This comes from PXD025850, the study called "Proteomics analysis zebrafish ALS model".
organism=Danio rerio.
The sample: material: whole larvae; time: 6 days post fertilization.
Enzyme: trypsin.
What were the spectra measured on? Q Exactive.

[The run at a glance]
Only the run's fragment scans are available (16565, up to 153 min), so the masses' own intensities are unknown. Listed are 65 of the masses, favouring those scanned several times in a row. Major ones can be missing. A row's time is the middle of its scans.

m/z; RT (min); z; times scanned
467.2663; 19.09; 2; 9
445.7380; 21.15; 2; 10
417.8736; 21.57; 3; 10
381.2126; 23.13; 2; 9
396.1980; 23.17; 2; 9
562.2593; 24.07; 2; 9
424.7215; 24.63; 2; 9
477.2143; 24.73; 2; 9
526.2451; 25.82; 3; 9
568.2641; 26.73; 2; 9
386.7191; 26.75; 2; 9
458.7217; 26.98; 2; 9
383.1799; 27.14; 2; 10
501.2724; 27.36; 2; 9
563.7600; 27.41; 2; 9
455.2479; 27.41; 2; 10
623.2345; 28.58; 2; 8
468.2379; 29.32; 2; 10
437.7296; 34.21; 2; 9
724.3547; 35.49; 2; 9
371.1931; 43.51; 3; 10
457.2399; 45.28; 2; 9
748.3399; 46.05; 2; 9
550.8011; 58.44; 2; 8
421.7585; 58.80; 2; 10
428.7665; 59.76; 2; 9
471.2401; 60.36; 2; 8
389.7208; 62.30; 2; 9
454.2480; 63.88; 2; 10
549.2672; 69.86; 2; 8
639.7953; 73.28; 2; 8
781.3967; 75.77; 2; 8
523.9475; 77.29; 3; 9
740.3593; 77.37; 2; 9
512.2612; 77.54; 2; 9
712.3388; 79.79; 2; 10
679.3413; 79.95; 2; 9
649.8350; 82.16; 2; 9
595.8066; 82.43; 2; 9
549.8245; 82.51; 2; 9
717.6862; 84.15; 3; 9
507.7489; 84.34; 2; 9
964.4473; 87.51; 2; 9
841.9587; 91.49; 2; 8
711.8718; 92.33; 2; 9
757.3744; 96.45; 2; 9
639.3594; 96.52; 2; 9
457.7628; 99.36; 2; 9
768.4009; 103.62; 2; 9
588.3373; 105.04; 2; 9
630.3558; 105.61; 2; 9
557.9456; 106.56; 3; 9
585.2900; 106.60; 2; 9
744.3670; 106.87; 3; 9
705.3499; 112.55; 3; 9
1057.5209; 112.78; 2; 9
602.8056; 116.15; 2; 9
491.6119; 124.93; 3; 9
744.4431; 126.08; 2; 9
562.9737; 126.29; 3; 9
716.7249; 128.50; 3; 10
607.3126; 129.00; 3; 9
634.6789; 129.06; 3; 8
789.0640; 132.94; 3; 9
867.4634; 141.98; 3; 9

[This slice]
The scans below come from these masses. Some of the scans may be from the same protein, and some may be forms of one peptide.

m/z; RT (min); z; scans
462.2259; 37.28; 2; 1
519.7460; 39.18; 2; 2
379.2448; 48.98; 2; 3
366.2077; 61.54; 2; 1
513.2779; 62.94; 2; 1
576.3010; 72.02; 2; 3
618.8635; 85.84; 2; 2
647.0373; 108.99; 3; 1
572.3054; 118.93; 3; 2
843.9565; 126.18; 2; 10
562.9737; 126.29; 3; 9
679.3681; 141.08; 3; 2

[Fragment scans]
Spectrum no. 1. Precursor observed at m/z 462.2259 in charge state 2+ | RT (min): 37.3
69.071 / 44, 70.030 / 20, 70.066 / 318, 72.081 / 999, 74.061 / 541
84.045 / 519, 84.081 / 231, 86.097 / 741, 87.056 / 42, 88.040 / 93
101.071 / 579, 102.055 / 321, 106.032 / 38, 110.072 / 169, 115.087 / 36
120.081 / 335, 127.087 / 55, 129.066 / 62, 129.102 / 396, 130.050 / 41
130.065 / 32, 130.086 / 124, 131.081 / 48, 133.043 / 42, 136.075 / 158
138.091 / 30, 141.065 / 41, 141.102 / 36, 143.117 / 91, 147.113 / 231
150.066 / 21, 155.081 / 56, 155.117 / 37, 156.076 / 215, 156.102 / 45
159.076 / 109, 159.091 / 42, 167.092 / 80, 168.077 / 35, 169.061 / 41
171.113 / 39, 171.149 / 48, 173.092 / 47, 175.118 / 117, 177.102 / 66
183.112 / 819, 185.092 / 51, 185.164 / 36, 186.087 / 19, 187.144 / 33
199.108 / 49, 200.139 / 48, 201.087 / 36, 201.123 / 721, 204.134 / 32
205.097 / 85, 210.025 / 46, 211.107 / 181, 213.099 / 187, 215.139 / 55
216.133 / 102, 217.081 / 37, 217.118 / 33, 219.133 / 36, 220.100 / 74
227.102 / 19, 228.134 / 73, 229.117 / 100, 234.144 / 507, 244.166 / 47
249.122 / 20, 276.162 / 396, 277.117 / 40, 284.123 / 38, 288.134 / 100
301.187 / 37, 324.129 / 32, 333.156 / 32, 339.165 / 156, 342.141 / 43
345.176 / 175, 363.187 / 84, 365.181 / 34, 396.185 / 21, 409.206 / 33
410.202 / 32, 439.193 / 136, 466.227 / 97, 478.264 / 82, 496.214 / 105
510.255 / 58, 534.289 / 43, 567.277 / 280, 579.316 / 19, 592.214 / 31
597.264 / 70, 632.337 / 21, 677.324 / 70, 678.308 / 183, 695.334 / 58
Fragment ions: y1 (147.11), y2 (234.14), y3 (363.19), y4 (510.26), y5 (567.28), y6 (695.33), b2 (229.12), y1-18 (129.10), y1-17 (130.09), y2-18 (216.13), y2-17 (217.12), y3-18 (345.18), y6-18 (677.32), y6-17 (678.31), b2-18 (211.11), b3-18 (339.17), b4-18 (396.19), a1 (102.06), a2 (201.12), internal QGF (333.16), Imm-V (72.08), Imm-E-18 (84.05), Imm-K-17 (84.08), Imm-Q (101.07), Imm-F (120.08)
Likeliest peptide: EVQGFESK - 0.99
Protein: Gelsolin (gsnb, F1QQQ5)

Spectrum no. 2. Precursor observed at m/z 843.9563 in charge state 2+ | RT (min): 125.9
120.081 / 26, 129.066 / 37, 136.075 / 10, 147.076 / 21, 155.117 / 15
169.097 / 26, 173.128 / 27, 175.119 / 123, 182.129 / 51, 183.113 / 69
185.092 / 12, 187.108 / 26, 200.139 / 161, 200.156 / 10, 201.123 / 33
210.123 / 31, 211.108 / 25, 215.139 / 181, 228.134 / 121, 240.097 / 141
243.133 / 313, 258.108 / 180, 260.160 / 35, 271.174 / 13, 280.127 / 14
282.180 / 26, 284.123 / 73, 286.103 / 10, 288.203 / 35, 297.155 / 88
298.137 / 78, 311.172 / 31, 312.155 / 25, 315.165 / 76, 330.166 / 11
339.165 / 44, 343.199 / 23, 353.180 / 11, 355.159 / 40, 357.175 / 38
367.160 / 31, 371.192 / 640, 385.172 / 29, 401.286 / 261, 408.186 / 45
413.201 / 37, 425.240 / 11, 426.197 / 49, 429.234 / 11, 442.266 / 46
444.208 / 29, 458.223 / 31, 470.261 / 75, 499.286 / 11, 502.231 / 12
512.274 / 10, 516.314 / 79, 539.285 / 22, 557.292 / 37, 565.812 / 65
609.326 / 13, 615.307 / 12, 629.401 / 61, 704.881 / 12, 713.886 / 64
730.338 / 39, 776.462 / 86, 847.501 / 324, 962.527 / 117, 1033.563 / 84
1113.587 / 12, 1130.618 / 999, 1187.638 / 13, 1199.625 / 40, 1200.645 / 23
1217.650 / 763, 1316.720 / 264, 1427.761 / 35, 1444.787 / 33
Fragment ions: y1 (175.12), y2 (288.20), y3 (401.29), y4 (516.31), y5 (629.40), y6 (776.46), y7 (847.50), y8 (962.53), y9 (1033.56), y10 (1130.62), y10(2+) (565.81), y11 (1217.65), y11(2+) (609.33), y12 (1316.72), y13 (1444.79), b2 (243.13), b3 (371.19), b4 (470.26), b5 (557.29), y2-17 (271.17), y4-17 (499.29), y10-17 (1113.59), y13-17 (1427.76), y13-18(2+) (713.89), b3-18 (353.18), b5-18 (539.29), a2 (215.14), a3 (343.20), a4 (442.27), internal PA (169.10), internal SP (185.09), internal VS (187.11), internal QV-28 (200.14), internal QV (228.13), internal EQ-18 (240.10), internal EQ (258.11), internal PAD (284.12), internal QVS-18 (297.16), internal QVS (315.17), internal EQV-18 (339.17), internal PADA (355.16), internal EQV (357.18), internal EQVS (444.21), internal PADAF (502.23), Imm-F (120.08)
Likeliest peptide: IEQVSPADAFLDLIR - 0.99
Protein: Amino acid transporter (slc1a3b, D7RVS0)

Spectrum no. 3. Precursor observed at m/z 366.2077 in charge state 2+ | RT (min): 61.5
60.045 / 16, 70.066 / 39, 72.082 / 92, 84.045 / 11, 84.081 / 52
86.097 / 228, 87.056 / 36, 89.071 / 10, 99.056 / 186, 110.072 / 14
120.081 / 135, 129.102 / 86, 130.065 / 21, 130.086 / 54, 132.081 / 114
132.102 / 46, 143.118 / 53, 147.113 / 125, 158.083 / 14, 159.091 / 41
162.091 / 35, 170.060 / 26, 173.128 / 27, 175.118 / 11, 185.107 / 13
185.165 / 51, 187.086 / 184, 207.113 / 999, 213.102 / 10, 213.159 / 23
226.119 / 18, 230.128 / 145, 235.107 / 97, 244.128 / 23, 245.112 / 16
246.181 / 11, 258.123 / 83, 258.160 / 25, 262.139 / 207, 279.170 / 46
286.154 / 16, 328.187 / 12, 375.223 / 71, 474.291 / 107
Fragment ions: nothing assigned
Likeliest peptide: no peptide assigned

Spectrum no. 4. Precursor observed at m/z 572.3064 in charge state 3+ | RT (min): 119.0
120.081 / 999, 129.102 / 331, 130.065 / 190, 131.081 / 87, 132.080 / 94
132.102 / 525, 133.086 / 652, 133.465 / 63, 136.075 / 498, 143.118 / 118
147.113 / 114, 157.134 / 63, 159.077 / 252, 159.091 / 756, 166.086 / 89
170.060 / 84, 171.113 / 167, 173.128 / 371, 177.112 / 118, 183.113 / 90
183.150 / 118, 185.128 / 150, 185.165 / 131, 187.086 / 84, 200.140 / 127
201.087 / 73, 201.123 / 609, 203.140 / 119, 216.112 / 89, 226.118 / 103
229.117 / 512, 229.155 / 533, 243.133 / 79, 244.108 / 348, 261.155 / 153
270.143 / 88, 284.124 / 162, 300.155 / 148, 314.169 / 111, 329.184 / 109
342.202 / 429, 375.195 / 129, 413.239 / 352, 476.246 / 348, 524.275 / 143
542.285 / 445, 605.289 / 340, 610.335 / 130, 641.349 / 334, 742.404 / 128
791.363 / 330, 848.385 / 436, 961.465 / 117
Fragment ions: y1 (147.11), y2 (261.16), y2(2+) (131.08), y3 (375.20), y4 (476.25), y5 (605.29), y6 (791.36), y7 (848.39), y8 (961.47), b2 (229.12), b3 (342.20), b4 (413.24), b5 (542.29), b6 (641.35), y1-18 (129.10), b5-18 (524.28), a2 (201.12), internal LG-28 (143.12), internal LA-28 (157.13), internal LG (171.11), internal LA (185.13), internal AE (201.09), internal GW-28 (216.11), internal EL (243.13), internal GW (244.11), internal AEV (300.16), internal ELA (314.17), Imm-W (159.09)
Likeliest peptide: VELAEVILGWETNNK - 0.99
Protein: Phospholipid scramblase (si:ch211-71m22.1, A5WVT4)

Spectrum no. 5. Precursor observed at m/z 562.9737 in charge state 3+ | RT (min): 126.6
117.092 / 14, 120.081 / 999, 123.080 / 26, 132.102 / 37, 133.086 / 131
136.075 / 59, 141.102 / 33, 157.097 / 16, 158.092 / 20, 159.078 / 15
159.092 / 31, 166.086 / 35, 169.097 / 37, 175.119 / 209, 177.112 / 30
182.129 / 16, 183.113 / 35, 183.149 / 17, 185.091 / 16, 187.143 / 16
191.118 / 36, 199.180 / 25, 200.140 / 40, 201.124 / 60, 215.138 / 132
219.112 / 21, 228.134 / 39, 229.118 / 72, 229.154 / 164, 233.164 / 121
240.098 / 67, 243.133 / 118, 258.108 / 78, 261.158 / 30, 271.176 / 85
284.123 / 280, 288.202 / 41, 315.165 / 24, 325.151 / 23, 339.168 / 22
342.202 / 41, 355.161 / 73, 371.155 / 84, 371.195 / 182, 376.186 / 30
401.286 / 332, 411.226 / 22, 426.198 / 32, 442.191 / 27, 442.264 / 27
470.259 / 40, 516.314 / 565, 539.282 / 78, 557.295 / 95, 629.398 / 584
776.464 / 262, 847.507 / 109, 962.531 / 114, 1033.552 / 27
The same neutral mass as scan 2, in a different charge state. Shared peaks include scan 2's y2, y3, y4, y5, y6, y7, y8 and y9.
Fragment ions: y1 (175.12), y2 (288.20), y3 (401.29), y4 (516.31), y5 (629.40), y6 (776.46), y7 (847.51), y8 (962.53), y9 (1033.55), b2 (243.13), b3 (371.20), b4 (470.26), b5 (557.30), y1-17 (158.09), y2-17 (271.18), b5-18 (539.28), a2 (215.14), a4 (442.26), internal PA-28 (141.10), internal SP-28 (157.10), internal PA (169.10), internal SP (185.09), internal AF-28 (191.12), internal QV-28 (200.14), internal LD-28 (201.12), internal AF (219.11), internal QV (228.13), internal LD (229.12), internal FL-28 (233.16), internal EQ-18 (240.10), internal EQ (258.11), internal FL (261.16), internal PAD (284.12), internal QVS (315.17), internal LDL (342.20), internal PADA (355.16), internal SPAD (371.16), internal FLD (376.19), Imm-F (120.08)
Likeliest peptide: IEQVSPADAFLDLIR - 0.99
Protein: Amino acid transporter (slc1a3b, D7RVS0)

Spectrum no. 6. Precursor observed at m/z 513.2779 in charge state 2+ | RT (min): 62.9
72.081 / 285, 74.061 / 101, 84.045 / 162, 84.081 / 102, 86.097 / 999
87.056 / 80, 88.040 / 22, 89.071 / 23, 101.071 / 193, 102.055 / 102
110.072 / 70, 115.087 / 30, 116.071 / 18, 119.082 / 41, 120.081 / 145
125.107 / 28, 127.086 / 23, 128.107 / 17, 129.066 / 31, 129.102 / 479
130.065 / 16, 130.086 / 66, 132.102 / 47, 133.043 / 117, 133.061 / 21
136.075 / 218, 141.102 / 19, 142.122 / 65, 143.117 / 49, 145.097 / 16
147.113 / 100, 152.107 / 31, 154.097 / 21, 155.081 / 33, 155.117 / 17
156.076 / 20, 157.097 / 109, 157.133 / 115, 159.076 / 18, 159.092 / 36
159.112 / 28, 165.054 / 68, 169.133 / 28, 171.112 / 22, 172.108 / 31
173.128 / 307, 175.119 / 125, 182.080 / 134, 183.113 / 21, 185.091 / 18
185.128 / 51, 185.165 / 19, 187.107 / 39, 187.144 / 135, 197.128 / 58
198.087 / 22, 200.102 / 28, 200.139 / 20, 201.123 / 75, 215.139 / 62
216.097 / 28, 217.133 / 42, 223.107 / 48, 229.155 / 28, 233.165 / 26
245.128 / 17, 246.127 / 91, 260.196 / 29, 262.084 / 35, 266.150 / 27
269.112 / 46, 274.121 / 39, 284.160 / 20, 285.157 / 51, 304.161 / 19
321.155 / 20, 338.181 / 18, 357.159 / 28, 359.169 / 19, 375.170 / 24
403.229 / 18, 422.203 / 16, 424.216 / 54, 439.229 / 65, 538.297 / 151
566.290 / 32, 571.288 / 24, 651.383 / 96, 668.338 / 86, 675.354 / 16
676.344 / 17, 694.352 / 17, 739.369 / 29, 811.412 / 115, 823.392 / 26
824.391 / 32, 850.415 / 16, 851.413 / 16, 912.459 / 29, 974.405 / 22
Fragment ions: y1 (175.12), y2 (338.18), y3 (439.23), y4 (538.30), y5 (651.38), y6 (811.41), y7 (912.46), b2 (215.14), b3 (375.17), y2-17 (321.16), y3-17 (422.20), b2-18 (197.13), b3-18 (357.16), a2 (187.14), Imm-V (72.08), Imm-T (74.06), Imm-L/I (86.10), Imm-C(cam) (133.04), Imm-Y (136.08)
Likeliest peptide: LTC(+57.02)IVTYR - 0.99
Protein: Nectin 1b (nectin1b, B0JYH6)

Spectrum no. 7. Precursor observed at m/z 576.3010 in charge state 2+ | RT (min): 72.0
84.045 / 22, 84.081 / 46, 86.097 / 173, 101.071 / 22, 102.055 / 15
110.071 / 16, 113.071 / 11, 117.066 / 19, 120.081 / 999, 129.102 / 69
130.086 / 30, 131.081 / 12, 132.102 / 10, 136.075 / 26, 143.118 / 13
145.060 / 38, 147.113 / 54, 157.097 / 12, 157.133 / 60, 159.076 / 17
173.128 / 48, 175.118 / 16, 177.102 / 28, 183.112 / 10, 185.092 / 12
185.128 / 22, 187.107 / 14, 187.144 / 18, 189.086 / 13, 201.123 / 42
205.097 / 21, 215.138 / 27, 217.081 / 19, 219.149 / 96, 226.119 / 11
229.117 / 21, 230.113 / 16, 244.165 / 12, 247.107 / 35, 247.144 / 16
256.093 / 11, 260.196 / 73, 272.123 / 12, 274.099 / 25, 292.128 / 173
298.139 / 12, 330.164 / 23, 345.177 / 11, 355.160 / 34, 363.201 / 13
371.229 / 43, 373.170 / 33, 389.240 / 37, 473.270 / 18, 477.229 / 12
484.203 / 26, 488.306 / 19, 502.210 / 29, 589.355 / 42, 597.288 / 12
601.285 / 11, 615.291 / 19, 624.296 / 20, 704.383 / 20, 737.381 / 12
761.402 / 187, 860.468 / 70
Fragment ions: y1 (147.11), y2 (260.20), y3 (389.24), y4 (488.31), y5 (589.36), y6 (704.38), y7 (761.40), y8 (860.47), b2 (145.06), b3 (292.13), y1-18 (129.10), y1-17 (130.09), y3-18 (371.23), a2 (117.07), internal VG (157.10), internal TV-28 (173.13), internal GF-28 (177.10), internal TV-18 (183.11), internal DT-28 (189.09), internal TV (201.12), internal GF (205.10), internal DT (217.08), internal FV-28 (219.15), internal VE (229.12), internal FV (247.14), internal VGD (272.12), internal TVE (330.16), internal VGDT (373.17), Imm-E-18 (84.05), Imm-K-17 (84.08), Imm-L/I (86.10), Imm-E (102.06), Imm-F (120.08)
Likeliest peptide: SGFVGDTVELK - 0.99
Protein: Nectin 1b (nectin1b, B0JYH6)

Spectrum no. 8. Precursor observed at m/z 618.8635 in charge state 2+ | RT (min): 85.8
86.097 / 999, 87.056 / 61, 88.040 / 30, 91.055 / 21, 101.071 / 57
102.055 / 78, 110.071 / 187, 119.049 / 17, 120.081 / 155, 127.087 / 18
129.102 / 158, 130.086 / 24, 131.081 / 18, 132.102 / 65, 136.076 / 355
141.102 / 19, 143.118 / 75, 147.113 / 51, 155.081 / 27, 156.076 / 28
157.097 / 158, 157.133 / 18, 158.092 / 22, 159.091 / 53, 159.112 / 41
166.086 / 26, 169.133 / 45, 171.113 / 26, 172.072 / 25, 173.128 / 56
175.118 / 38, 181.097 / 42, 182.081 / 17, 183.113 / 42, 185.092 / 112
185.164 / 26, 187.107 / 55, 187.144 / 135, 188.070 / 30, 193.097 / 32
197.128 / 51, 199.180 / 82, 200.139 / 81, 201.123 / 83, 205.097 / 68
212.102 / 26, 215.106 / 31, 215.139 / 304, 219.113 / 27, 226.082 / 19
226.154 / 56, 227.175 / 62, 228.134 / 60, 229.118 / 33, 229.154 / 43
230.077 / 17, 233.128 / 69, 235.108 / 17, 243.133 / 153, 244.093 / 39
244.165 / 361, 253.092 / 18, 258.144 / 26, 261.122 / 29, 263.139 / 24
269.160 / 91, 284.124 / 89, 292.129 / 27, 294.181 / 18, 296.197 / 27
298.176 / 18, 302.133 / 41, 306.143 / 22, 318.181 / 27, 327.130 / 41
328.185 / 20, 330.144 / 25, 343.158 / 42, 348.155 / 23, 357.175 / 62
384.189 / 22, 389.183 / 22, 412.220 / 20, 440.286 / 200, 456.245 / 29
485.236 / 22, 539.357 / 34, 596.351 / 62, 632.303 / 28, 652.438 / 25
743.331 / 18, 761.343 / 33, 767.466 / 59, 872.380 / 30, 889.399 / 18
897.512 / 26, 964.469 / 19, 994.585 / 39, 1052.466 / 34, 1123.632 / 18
Fragment ions: y1 (147.11), y2 (244.17), y4 (440.29), y5 (539.36), y6 (652.44), y7 (767.47), y9 (994.59), y10 (1123.63), b2 (243.13), b3 (357.18), y1-18 (129.10), y1-17 (130.09), y2-18 (226.15), a2 (215.14), internal PVP (294.18), internal VPV (296.20), internal DLV (328.19), internal NLD (343.16), internal NLDL (456.25), Imm-L/I (86.10), Imm-N (87.06), Imm-D (88.04), Imm-E (102.06)
Likeliest peptide: IENLDLVPVPK - 0.99
Protein: Gelsolin (gsnb, F1QQQ5)

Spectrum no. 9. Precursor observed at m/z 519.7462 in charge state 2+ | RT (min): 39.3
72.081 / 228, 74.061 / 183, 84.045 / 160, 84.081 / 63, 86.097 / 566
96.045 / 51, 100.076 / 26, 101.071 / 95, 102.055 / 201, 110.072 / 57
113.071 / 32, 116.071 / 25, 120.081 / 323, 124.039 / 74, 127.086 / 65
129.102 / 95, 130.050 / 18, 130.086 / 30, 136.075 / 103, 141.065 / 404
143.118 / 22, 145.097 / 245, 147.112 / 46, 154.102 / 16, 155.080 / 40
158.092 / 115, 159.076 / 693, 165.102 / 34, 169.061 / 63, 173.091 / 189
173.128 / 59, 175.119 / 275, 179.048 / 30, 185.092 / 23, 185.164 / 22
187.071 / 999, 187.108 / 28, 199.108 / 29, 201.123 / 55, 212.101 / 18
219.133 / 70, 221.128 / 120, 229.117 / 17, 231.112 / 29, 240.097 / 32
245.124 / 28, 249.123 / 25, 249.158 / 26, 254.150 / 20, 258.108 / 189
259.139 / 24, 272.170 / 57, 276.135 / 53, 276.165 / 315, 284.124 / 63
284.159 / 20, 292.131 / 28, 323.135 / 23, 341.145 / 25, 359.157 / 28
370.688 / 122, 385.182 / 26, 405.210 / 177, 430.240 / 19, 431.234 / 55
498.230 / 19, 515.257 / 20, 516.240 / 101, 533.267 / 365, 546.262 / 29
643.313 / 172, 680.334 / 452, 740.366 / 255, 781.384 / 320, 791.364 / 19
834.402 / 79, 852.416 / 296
Fragment ions: y1 (175.12), y2 (276.17), y3 (405.21), y4 (533.27), y5 (680.33), y6 (781.38), y7 (852.42), b2 (187.07), b3 (258.11), b4 (359.16), y1-17 (158.09), y2-17 (259.14), y4-18 (515.26), y4-17 (516.24), y7-18 (834.40), b2-18 (169.06), b3-18 (240.10), b4-18 (341.15), a2 (159.08), internal AT-28 (145.10), internal AT-18 (155.08), internal AT (173.09), internal TF-28 (221.13), internal TF-18 (231.11), internal TF (249.12), internal FQ (276.14), Imm-T (74.06), Imm-E-18 (84.05), Imm-Q (101.07), Imm-E (102.06), Imm-F (120.08)
Likeliest peptide: GEATFQETR - 0.99
Protein: Nectin 1b (nectin1b, B0JYH6)

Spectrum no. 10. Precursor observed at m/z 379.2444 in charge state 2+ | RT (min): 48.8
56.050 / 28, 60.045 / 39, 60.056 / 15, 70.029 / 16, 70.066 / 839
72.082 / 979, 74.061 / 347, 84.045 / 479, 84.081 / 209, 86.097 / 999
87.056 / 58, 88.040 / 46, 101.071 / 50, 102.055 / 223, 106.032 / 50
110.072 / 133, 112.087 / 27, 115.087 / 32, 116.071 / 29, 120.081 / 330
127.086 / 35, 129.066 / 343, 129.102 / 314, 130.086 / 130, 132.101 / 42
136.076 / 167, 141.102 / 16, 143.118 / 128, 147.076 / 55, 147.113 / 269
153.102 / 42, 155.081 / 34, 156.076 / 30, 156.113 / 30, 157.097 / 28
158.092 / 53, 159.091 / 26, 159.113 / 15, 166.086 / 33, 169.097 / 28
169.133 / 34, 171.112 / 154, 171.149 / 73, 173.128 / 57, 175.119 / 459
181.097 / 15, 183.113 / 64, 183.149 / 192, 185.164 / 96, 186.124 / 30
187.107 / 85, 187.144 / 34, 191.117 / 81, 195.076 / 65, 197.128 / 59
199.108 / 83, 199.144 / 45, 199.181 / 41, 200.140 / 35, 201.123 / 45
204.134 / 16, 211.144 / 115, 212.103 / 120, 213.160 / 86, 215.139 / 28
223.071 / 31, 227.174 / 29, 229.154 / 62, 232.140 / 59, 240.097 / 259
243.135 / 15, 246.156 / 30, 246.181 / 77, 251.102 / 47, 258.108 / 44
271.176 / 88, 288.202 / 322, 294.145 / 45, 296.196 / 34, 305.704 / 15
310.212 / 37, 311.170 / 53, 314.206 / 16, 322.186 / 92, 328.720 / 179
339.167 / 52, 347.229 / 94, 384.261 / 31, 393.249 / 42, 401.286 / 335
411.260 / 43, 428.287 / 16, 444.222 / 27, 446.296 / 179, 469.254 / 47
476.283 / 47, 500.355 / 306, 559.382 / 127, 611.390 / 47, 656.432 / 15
Fragment ions: y1 (147.11), y2 (246.18), y3 (347.23), y4 (446.30), y5 (559.38), y6 (656.43), y6(2+) (328.72), b2 (199.11), b4 (411.26), y1-18 (129.10), y1-17 (130.09), y2-17 (229.15), y4-18 (428.29), y4-17(2+) (215.14), b2-18 (181.10), b4-18 (393.25), a1 (74.06), a2 (171.11), internal IVT-18 (296.20), internal PIV (310.21), internal IVT (314.21), Imm-P (70.07), Imm-V (72.08), Imm-K-17 (84.08), Imm-L/I (86.10)
Likeliest peptide: TPIVTVK - 0.98
Protein: Gelsolin (gsnb, F1QQQ5)

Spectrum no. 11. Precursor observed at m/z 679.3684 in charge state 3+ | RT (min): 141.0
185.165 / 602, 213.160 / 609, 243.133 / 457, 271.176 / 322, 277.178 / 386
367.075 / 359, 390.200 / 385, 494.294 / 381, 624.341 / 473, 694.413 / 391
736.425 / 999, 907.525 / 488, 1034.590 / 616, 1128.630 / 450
Fragment ions: y4 (494.29), y6 (736.43), y10 (1034.59), internal IEF (390.20)
Likeliest peptide: TTTNVLGDSIGAGIIEFLSK - 0.60
Protein: Amino acid transporter (slc1a3b, D7RVS0), if the peptide is right

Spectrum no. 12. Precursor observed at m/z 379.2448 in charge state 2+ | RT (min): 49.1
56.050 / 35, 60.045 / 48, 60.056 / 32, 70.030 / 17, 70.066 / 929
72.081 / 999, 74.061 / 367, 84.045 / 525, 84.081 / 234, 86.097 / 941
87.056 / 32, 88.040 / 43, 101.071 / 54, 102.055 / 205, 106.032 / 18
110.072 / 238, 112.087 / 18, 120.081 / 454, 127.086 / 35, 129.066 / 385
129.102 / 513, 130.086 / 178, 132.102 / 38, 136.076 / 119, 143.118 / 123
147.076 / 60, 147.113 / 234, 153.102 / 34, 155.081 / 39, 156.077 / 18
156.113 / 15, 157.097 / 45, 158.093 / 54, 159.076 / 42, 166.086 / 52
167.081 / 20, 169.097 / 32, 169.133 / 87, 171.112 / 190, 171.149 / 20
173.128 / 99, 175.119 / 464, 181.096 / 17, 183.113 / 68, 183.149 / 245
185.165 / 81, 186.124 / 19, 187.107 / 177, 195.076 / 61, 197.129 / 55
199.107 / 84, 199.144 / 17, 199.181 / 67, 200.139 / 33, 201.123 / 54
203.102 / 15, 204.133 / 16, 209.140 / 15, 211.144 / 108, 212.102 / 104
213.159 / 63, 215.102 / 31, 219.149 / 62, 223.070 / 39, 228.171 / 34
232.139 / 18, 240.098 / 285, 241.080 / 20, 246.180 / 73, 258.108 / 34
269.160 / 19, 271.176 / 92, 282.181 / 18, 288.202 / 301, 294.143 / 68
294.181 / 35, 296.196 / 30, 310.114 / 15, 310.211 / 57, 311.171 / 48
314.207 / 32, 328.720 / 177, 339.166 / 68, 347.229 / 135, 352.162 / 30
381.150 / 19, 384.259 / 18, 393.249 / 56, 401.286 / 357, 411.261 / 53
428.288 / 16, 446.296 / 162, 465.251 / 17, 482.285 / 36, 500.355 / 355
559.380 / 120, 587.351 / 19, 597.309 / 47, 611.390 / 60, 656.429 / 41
Same precursor as scan 10 and at about the same time. The peaks in common include scan 10's b4, y1, y2, y3, y4, y5, y6 and y6(2+).
Fragment ions: y1 (147.11), y2 (246.18), y3 (347.23), y4 (446.30), y5 (559.38), y6 (656.43), y6(2+) (328.72), b2 (199.11), b4 (411.26), y1-18 (129.10), y1-17 (130.09), y2-18 (228.17), y4-18 (428.29), b2-18 (181.10), b3-18 (294.18), b4-18 (393.25), a1 (74.06), a2 (171.11), internal IVT-18 (296.20), internal PIV (310.21), internal IVT (314.21), Imm-P (70.07), Imm-V (72.08), Imm-K-17 (84.08), Imm-L/I (86.10)
Likeliest peptide: TPIVTVK - 0.99
Protein: Gelsolin (gsnb, F1QQQ5)

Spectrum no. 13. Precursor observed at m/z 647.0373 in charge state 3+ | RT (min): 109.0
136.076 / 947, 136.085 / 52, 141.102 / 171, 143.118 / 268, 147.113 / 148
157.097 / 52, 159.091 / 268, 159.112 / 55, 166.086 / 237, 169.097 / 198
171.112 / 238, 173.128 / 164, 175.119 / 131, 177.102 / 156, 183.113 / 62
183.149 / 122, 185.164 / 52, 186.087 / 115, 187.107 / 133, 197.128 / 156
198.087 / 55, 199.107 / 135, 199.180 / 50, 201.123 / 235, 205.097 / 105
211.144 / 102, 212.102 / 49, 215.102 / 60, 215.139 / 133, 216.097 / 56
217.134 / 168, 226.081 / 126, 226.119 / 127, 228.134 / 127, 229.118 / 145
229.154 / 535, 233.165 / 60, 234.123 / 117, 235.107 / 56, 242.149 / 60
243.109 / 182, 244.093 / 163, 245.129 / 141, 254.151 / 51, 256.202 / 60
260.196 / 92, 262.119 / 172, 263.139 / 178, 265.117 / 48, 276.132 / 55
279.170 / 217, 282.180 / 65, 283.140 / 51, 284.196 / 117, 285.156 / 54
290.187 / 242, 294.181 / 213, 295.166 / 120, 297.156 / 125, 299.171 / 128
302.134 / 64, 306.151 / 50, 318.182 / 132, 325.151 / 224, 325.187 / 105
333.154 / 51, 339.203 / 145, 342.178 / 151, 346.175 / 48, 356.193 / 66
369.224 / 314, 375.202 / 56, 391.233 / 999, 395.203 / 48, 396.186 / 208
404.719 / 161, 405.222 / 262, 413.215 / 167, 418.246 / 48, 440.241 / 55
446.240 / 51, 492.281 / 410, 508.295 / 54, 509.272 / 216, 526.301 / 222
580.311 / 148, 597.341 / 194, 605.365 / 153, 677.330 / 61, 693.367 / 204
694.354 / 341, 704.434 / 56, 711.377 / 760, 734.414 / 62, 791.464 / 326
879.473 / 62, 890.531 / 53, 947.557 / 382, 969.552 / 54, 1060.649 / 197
Fragment ions: y1 (147.11), y2 (294.18), y3 (391.23), y4 (492.28), y5 (605.37), y6 (704.43), y7 (791.46), y8 (890.53), y9 (947.56), y10 (1060.65), b2 (243.11), b3 (342.18), b4 (413.22), b5 (526.30), b6 (597.34), b7 (711.38), b9 (879.47), b2-17 (226.08), b3-17 (325.15), b4-18 (395.20), b4-17 (396.19), b5-17 (509.27), b6-17 (580.31), b7-18 (693.37), b7-17 (694.35), internal ALG (242.15), internal PAL (282.18), internal ANP (283.14), internal VAI (284.20), internal NVA (285.16), internal IAN (299.17), internal PALG (339.20), internal TPF (346.18)
Likeliest peptide: QNVAIANPALGVSVLTPFK - 0.99
Protein: Nectin 1b (nectin1b, B0JYH6)

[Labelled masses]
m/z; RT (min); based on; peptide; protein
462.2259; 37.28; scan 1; EVQGFESK; gsnb
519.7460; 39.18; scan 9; GEATFQETR; nectin1b
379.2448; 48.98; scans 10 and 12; TPIVTVK; gsnb
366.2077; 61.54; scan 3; unlabelled; -
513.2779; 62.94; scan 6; LTC(+57.02)IVTYR; nectin1b
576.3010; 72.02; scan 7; SGFVGDTVELK; nectin1b
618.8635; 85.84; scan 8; IENLDLVPVPK; gsnb
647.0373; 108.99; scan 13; QNVAIANPALGVSVLTPFK; nectin1b
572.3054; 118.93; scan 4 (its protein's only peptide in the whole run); VELAEVILGWETNNK; si:ch211-71m22.1 (rests on one peptide)
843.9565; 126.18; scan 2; IEQVSPADAFLDLIR; slc1a3b
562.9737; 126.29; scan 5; IEQVSPADAFLDLIR; slc1a3b
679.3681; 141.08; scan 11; TTTNVLGDSIGAGIIEFLSK (uncertain); slc1a3b, if the peptide is right

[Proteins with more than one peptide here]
- Scans 1, 8, 10 and 12: 3 peptides of Gelsolin (gsnb, F1QQQ5). These scans cover residues 21-31, 96-103 and 688-694 of its 728 residues.
- Scans 6, 7, 9 and 13: 4 peptides of Nectin 1b (nectin1b, B0JYH6). These scans cover residues 73-83, 109-127, 231-239 and 264-271 of its 541 residues.